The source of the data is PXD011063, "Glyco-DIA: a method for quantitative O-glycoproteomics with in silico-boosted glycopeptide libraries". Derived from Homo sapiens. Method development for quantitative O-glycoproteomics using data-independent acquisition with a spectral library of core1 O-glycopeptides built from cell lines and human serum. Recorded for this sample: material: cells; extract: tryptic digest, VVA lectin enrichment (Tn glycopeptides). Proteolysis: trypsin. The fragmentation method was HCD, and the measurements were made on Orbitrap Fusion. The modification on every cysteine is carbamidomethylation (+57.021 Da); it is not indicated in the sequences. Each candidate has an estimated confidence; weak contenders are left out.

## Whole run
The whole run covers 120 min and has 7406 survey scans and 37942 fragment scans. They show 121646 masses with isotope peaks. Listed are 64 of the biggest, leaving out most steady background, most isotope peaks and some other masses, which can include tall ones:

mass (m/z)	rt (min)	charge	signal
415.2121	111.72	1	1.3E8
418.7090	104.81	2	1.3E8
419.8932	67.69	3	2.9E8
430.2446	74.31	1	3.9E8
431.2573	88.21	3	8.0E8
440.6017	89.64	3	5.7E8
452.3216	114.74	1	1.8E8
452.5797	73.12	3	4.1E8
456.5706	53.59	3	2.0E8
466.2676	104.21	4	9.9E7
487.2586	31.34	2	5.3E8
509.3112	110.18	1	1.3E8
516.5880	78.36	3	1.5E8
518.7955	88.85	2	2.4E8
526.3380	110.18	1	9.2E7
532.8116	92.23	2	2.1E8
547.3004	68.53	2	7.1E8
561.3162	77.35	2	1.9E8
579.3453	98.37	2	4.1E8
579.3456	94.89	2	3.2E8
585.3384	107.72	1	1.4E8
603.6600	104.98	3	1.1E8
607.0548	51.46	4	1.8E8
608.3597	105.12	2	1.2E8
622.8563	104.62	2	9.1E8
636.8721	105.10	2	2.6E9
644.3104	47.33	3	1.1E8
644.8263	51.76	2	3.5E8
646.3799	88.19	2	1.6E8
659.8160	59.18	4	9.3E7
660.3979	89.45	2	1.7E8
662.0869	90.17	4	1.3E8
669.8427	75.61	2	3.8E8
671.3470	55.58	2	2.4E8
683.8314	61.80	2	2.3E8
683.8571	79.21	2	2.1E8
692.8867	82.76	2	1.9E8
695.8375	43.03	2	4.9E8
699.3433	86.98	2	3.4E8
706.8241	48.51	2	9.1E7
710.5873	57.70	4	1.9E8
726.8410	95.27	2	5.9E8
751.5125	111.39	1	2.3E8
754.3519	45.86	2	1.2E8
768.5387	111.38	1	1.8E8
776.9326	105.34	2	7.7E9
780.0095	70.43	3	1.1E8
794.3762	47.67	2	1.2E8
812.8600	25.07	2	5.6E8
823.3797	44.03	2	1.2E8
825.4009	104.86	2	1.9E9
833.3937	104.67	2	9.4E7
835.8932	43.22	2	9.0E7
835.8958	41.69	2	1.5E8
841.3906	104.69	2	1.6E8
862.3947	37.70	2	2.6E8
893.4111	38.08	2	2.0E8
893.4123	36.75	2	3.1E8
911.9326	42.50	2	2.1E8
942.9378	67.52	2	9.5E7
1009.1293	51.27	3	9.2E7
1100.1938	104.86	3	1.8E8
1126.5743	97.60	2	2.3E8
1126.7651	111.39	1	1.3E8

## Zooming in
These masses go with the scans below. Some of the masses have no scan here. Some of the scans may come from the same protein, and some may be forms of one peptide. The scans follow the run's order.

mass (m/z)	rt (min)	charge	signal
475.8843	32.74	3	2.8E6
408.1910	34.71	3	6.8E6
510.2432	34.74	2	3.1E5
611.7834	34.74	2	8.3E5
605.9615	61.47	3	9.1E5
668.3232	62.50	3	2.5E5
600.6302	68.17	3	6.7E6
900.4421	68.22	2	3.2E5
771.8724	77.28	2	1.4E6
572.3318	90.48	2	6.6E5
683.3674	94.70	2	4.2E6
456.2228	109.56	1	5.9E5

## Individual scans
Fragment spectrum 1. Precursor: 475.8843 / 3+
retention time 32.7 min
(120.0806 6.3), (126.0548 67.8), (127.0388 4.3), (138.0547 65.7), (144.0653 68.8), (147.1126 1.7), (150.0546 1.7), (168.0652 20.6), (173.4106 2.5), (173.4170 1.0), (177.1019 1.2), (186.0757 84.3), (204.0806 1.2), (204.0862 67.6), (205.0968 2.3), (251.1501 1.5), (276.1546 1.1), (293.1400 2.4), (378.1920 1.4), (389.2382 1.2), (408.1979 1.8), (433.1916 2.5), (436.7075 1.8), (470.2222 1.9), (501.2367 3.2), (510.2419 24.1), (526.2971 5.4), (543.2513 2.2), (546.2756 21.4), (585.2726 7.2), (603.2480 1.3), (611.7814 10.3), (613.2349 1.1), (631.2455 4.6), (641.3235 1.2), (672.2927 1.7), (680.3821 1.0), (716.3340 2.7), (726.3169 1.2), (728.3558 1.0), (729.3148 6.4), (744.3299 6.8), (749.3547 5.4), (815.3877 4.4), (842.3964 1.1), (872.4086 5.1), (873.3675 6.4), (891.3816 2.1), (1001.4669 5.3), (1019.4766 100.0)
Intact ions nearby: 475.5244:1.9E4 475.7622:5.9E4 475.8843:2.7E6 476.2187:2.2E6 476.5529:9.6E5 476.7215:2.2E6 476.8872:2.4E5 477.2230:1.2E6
Peak labels:
- 147.1126: y(1)
- 276.1546: y(2)
- 389.2382: y(3)
- 526.2971: y(4)
- 641.3235: y(5)
- 728.3558: y(6)
- 815.3877: y(7)
- 408.1979: y(7)²⁺
- 872.4086: y(8)
- 436.7075: y(8)²⁺
- 205.0968: b(2)
- 631.2455: b(6)
- 744.3299: b(7)
- 873.3675: b(8)
- 613.2349: b(6)-H2O
- 726.3169: b(7)-H2O
- 177.1019: a(2)
- 603.2480: a(6)
- 716.3340: a(7)
- 138.0547: HexNAc fragment
- 144.0653: HexNAc fragment
- 168.0652: HexNAc-2H2O
- 186.0757: HexNAc-H2O
- 204.0862: HexNAc
- 510.2419: Y0²⁺
- 611.7814: Y1²⁺
- 1019.4766: Y0
- 251.1501: int(HL)
- 120.0806: imm F
Sequences that fit: {"FGSSDHLEK, carrying O-linked sugar of composition HexNAc2 (+406.159 Da) at an undetermined site": "90%"}
From: MANSC domain-containing protein 1 (MANSC1, Q9H8J5)

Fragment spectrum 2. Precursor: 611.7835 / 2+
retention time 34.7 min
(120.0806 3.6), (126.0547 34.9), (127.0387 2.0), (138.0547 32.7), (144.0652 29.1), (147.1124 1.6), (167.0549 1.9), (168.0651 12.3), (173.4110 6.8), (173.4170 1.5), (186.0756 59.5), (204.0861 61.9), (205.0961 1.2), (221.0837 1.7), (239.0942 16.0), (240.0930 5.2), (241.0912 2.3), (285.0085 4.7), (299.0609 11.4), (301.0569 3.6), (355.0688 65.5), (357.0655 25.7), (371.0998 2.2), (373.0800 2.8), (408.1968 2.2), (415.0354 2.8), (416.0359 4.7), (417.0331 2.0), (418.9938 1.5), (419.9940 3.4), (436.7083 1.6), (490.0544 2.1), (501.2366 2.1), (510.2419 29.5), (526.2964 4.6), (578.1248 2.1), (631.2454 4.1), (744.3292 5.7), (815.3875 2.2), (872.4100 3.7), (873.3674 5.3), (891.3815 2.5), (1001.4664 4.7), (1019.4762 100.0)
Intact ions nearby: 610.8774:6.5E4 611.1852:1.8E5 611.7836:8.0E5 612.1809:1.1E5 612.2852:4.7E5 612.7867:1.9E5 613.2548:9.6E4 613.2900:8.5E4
Peak labels:
- 147.1124: y(1)
- 526.2964: y(4)
- 815.3875: y(7)
- 408.1968: y(7)²⁺
- 872.4100: y(8)
- 436.7083: y(8)²⁺
- 205.0961: b(2)
- 631.2454: b(6)
- 744.3292: b(7)
- 873.3674: b(8)
- 138.0547: HexNAc fragment
- 144.0652: HexNAc fragment
- 168.0651: HexNAc-2H2O
- 186.0756: HexNAc-H2O
- 204.0861: HexNAc
- 510.2419: Y0²⁺
- 1019.4762: Y0
- 120.0806: imm F
Sequences that fit: {"FGSSDHLEK, carrying O-linked sugar of composition HexNAc1 (+203.079 Da) at an undetermined site": "90%"}
From: MANSC domain-containing protein 1 (MANSC1, Q9H8J5)

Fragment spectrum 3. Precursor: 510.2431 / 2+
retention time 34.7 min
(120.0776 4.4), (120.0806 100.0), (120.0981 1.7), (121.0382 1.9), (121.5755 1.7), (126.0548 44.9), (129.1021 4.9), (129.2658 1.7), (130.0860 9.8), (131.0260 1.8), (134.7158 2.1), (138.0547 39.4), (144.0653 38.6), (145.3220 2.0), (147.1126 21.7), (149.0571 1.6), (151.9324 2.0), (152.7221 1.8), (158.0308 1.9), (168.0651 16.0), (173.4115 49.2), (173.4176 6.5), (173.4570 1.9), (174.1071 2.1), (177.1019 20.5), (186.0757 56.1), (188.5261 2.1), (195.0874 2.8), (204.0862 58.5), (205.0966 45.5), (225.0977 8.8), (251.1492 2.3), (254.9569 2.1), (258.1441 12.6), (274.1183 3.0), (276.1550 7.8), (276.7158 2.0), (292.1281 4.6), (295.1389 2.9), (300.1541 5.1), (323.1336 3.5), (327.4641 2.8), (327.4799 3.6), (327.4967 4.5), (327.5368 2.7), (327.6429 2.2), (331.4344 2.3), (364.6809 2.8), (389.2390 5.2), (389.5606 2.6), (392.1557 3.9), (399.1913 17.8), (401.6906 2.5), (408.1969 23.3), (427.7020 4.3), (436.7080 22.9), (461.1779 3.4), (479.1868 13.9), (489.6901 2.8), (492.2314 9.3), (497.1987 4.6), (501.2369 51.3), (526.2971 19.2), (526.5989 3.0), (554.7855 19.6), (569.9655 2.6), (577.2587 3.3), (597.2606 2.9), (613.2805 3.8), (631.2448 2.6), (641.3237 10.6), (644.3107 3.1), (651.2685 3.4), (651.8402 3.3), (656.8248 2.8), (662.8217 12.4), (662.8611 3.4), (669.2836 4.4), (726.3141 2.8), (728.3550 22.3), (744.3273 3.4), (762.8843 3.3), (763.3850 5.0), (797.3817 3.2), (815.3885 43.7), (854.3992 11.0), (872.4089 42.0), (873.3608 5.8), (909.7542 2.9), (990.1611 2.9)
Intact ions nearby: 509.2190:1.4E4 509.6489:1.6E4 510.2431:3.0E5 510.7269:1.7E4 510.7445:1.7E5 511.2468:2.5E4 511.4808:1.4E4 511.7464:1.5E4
Peak labels:
- 147.1126: y(1)
- 276.1550: y(2)
- 389.2390: y(3)
- 526.2971: y(4)
- 641.3237: y(5)
- 728.3550: y(6)
- 364.6809: y(6)²⁺
- 815.3885: y(7)
- 408.1969: y(7)²⁺
- 872.4089: y(8)
- 436.7080: y(8)²⁺
- 205.0966: b(2)
- 292.1281: b(3)
- 631.2448: b(6)
- 744.3273: b(7)
- 129.1021: y(1)-H2O
- 130.0860: y(1)-NH3
- 258.1441: y(2)-H2O
- 797.3817: y(7)-H2O
- 399.1913: y(7)-H2O²⁺
- 854.3992: y(8)-H2O
- 427.7020: y(8)-H2O²⁺
- 274.1183: b(3)-H2O
- 726.3141: b(7)-H2O
- 177.1019: a(2)
- 501.2369: p-H2O²⁺
- 251.1492: int(HL)
- 120.0806: imm F
Sequences that fit: {"FGSSDHLEK": "99%"}
From: MANSC domain-containing protein 1 (MANSC1, Q9H8J5)

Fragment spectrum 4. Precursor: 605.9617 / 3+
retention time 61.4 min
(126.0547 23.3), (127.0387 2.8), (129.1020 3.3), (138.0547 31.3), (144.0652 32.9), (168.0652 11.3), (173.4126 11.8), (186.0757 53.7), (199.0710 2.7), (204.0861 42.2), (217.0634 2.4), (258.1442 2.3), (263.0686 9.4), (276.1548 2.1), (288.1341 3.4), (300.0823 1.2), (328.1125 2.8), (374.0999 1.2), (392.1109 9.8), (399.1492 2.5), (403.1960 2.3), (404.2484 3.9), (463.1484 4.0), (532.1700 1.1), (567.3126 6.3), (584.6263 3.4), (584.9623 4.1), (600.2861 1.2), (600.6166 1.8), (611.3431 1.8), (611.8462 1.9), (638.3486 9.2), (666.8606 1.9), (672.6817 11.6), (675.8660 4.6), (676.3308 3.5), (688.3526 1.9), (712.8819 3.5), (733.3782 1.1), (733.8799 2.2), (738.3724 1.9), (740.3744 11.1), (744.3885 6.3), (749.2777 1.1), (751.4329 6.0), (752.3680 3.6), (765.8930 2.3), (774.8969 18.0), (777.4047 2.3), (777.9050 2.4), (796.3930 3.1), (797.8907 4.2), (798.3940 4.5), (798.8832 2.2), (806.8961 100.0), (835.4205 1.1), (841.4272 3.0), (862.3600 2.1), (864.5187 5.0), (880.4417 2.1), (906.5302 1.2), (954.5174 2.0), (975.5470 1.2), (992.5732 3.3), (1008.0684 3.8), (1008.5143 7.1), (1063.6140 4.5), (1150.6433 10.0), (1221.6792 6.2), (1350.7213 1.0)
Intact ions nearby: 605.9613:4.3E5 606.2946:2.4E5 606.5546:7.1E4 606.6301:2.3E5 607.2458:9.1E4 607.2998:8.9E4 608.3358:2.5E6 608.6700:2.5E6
Peak labels:
- 276.1548: y(2)
- 404.2484: y(3)
- 567.3126: y(4)
- 638.3486: y(5)
- 751.4329: y(6)
- 864.5187: y(7)
- 992.5732: y(8)
- 1063.6140: y(9)
- 1150.6433: y(10)
- 1221.6792: y(11)
- 611.3431: y(11)²⁺
- 1350.7213: y(12)
- 675.8660: y(12)²⁺
- 733.3782: y(13)²⁺
- 263.0686: b(2)
- 392.1109: b(3)
- 463.1484: b(4)
- 749.2777: b(7)
- 862.3600: b(8)
- 129.1020: y(1)-H2O
- 258.1442: y(2)-H2O
- 975.5470: y(8)-NH3
- 666.8606: y(12)-H2O²⁺
- 199.0710: b(2)-CH4SO
- 328.1125: b(3)-CH4SO
- 374.0999: b(3)-H2O
- 399.1492: b(4)-CH4SO
- 532.1700: b(5)-H2O
- 138.0547: HexNAc fragment
- 144.0652: HexNAc fragment
- 168.0652: HexNAc-2H2O
- 186.0757: HexNAc-H2O
- 204.0861: HexNAc
- 806.8961: Y0²⁺
- 584.6263: p-CH4SO³⁺
- 584.9623: p-CH4SO³⁺+i
- 611.8462: y(11)²⁺+i
Sequences that fit: {"M(+15.99)DEAS(+203.08)AQLLAYKEK": "90%"}
From: MANSC domain-containing protein 1 (MANSC1, Q9H8J5)

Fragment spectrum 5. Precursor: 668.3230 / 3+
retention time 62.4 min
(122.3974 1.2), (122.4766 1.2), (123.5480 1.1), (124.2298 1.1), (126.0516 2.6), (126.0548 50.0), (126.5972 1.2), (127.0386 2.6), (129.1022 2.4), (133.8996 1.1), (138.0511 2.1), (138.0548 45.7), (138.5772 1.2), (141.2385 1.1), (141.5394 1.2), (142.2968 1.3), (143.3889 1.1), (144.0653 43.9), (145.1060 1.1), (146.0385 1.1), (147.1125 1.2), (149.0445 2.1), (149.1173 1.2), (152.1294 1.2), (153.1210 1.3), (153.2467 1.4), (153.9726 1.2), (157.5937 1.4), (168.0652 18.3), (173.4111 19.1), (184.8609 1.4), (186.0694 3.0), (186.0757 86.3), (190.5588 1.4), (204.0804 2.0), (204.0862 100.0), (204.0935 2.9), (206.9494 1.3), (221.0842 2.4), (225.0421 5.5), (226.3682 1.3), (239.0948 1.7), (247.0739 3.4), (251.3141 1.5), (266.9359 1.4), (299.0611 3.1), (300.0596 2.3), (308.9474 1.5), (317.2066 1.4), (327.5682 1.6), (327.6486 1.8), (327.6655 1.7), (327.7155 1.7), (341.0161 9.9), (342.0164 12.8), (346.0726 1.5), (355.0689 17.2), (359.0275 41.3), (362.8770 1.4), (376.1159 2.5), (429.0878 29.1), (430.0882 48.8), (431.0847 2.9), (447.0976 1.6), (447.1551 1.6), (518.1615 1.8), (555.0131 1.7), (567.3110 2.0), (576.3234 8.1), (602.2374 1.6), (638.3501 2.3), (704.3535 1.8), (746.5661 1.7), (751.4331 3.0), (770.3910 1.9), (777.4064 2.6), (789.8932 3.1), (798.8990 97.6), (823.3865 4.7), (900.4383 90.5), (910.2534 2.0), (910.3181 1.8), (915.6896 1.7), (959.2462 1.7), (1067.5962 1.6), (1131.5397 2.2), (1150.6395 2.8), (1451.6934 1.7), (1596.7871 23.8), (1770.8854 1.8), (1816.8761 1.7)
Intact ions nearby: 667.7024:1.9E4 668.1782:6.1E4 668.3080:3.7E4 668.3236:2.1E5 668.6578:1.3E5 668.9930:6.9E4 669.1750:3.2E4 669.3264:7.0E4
Peak labels:
- 147.1125: y(1)
- 567.3110: y(4)
- 638.3501: y(5)
- 751.4331: y(6)
- 1150.6395: y(10)
- 247.0739: b(2)
- 376.1159: b(3)
- 447.1551: b(4)
- 129.1022: y(1)-H2O
- 138.0548: HexNAc fragment
- 144.0653: HexNAc fragment
- 168.0652: HexNAc-2H2O
- 186.0757: HexNAc-H2O
- 204.0862: HexNAc
- 798.8990: Y0²⁺
- 900.4383: Y1²⁺
- 1596.7871: Y0
Sequences that fit: {"MDEAS(+406.16)AQLLAYKEK": "90%"}
From: MANSC domain-containing protein 1 (MANSC1, Q9H8J5)

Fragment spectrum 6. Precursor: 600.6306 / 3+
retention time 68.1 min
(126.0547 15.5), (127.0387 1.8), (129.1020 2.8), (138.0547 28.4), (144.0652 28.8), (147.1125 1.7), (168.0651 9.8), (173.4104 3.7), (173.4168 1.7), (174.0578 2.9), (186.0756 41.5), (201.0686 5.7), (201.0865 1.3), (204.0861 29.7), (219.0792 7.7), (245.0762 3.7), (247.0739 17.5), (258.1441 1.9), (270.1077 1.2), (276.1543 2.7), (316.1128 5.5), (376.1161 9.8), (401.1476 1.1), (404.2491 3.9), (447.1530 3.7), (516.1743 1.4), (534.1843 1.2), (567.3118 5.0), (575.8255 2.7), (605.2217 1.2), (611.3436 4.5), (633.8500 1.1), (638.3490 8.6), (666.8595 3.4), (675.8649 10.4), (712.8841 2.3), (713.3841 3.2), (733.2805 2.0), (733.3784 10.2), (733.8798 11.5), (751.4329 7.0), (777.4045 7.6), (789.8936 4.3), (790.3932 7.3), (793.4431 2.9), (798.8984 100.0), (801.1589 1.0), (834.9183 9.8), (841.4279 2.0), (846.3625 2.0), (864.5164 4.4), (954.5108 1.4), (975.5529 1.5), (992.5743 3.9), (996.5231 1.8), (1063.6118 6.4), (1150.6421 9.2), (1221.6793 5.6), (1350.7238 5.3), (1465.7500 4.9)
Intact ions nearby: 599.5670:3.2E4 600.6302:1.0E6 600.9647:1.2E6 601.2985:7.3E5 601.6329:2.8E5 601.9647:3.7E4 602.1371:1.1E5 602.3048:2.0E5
Peak labels:
- 147.1125: y(1)
- 276.1543: y(2)
- 404.2491: y(3)
- 567.3118: y(4)
- 638.3490: y(5)
- 751.4329: y(6)
- 864.5164: y(7)
- 992.5743: y(8)
- 1063.6118: y(9)
- 1150.6421: y(10)
- 575.8255: y(10)²⁺
- 1221.6793: y(11)
- 611.3436: y(11)²⁺
- 1350.7238: y(12)
- 675.8649: y(12)²⁺
- 1465.7500: y(13)
- 733.3784: y(13)²⁺
- 247.0739: b(2)
- 376.1161: b(3)
- 447.1530: b(4)
- 534.1843: b(5)
- 605.2217: b(6)
- 733.2805: b(7)
- 846.3625: b(8)
- 129.1020: y(1)-H2O
- 258.1441: y(2)-H2O
- 975.5529: y(8)-NH3
- 666.8595: y(12)-H2O²⁺
- 516.1743: b(5)-H2O
- 219.0792: a(2)
- 138.0547: HexNAc fragment
- 144.0652: HexNAc fragment
- 168.0651: HexNAc-2H2O
- 186.0756: HexNAc-H2O
- 204.0861: HexNAc
- 798.8984: Y0²⁺
- 201.0865: int(EA)
- 245.0762: int(DE)
- 316.1128: int(DEA)
- 733.8798: y(13)²⁺+i
Sequences that fit: {"MDEAS(+203.08)AQLLAYKEK": "90%"}
From: MANSC domain-containing protein 1 (MANSC1, Q9H8J5)

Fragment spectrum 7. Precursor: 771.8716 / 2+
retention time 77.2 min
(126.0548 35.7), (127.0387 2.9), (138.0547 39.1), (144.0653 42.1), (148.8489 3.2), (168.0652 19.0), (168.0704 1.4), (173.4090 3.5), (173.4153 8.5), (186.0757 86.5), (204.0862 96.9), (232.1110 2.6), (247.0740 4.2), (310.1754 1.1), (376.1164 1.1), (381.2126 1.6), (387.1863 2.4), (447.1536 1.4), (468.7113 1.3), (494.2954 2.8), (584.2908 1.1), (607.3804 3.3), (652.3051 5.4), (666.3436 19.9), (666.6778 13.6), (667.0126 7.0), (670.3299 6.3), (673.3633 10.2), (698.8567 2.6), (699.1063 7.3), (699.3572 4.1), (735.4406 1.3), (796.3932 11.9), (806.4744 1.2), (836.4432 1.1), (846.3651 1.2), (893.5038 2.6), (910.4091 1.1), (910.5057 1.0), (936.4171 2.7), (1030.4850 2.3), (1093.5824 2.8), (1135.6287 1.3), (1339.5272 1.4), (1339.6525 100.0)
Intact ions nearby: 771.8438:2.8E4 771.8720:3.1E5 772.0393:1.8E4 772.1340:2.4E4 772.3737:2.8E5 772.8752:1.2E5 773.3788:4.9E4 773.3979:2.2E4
Peak labels:
- 310.1754: y(2)
- 381.2126: y(3)
- 494.2954: y(4)
- 607.3804: y(5)
- 735.4406: y(6)
- 806.4744: y(7)
- 893.5038: y(8)
- 1093.5824: y(10)
- 247.0740: b(2)
- 376.1164: b(3)
- 447.1536: b(4)
- 846.3651: b(8)
- 1030.4850: b(10)
- 138.0547: HexNAc fragment
- 144.0653: HexNAc fragment
- 168.0652: HexNAc-2H2O
- 186.0757: HexNAc-H2O
- 204.0862: HexNAc
- 670.3299: Y0²⁺
- 1339.6525: Y0
Sequences that fit: {"MDEAS(+203.08)AQLLAYK": "90%"}
From: MANSC domain-containing protein 1 (MANSC1, Q9H8J5)

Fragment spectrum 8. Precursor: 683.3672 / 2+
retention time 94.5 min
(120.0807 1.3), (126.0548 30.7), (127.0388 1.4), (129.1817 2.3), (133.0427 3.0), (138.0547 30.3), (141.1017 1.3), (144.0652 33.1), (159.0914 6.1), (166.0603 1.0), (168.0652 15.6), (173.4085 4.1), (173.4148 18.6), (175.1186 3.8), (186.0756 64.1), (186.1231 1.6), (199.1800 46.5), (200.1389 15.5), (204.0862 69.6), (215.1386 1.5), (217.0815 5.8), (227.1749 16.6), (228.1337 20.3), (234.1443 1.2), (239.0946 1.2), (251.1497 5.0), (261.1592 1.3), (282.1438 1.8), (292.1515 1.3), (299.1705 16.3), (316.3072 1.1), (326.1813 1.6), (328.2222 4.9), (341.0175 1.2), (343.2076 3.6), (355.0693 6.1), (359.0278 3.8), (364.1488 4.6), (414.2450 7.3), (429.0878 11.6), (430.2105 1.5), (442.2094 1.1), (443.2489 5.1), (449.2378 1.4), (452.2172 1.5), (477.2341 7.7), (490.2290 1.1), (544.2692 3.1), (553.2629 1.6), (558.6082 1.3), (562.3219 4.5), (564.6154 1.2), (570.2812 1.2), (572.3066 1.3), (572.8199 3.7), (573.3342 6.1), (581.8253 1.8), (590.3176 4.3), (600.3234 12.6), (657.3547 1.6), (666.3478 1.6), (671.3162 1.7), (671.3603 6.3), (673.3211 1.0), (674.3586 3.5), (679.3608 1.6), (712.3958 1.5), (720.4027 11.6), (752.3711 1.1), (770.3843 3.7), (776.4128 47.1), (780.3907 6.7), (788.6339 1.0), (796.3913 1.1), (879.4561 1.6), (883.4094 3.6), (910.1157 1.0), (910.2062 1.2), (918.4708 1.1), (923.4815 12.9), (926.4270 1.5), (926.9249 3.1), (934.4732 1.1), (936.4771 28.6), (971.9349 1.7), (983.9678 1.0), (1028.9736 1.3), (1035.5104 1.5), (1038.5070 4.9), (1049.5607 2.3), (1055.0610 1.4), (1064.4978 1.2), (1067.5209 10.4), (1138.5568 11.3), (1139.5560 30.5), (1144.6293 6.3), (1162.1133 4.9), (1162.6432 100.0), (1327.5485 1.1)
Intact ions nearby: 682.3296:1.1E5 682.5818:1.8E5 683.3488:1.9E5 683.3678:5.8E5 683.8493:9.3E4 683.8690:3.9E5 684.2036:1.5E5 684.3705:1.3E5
Peak labels:
- 175.1186: y(1)
- 573.3342: y(5)
- 720.4027: y(6)
- 936.4771: y(8)
- 1049.5607: y(9)
- 227.1749: b(2)
- 328.2222: b(3)
- 443.2489: b(4)
- 590.3176: b(5)
- 918.4708: y(8)-H2O
- 572.3066: b(5)-H2O
- 199.1800: a(2)
- 562.3219: a(5)
- 138.0547: HexNAc fragment
- 144.0652: HexNAc fragment
- 168.0652: HexNAc-2H2O
- 186.0756: HexNAc-H2O
- 204.0862: HexNAc
- 581.8253: Y0²⁺
- 1162.6432: Y0
- 215.1386: int(IT)
- 217.0815: int(TD)
- 364.1488: int(TDF)
- 477.2341: int(ITDF)
- 120.0807: imm F
Sequences that fit: {"IITDFPSLTR with O-linked sugar of composition HexNAc1 (+203.079 Da) (unlocalised)": "90%"}
From: MANSC domain-containing protein 1 (MANSC1, Q9H8J5)

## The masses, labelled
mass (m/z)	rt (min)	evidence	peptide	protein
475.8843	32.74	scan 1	FGSSDHLEK and O-linked sugar of composition HexNAc2 (+406.159 Da), position not fixed by the fragments	MANSC1
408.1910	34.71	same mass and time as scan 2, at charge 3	FGSSDHLEK, carrying O-linked sugar of composition HexNAc1 (+203.079 Da) at an undetermined site	MANSC1
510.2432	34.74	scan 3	FGSSDHLEK	MANSC1
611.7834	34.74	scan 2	FGSSDHLEK and O-linked sugar of composition HexNAc1 (+203.079 Da), position not fixed by the fragments	MANSC1
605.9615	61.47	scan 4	M(+15.99)DEAS(+203.08)AQLLAYKEK	MANSC1
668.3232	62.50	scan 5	MDEAS(+406.16)AQLLAYKEK	MANSC1
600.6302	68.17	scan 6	MDEAS(+203.08)AQLLAYKEK	MANSC1
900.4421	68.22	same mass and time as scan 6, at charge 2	MDEAS(+203.08)AQLLAYKEK	MANSC1
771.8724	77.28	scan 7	MDEAS(+203.08)AQLLAYK	MANSC1
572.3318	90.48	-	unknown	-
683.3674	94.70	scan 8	IITDFPSLTR with O-linked sugar of composition HexNAc1 (+203.079 Da) (unlocalised)	MANSC1
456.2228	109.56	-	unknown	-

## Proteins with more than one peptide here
- Scans 1, 2, 3, 4, 5, 6, 7 and 8: 4 peptides of MANSC domain-containing protein 1 (MANSC1, Q9H8J5). These scans cover residues 119-128, 176-184 and 188-201 of its 431 residues.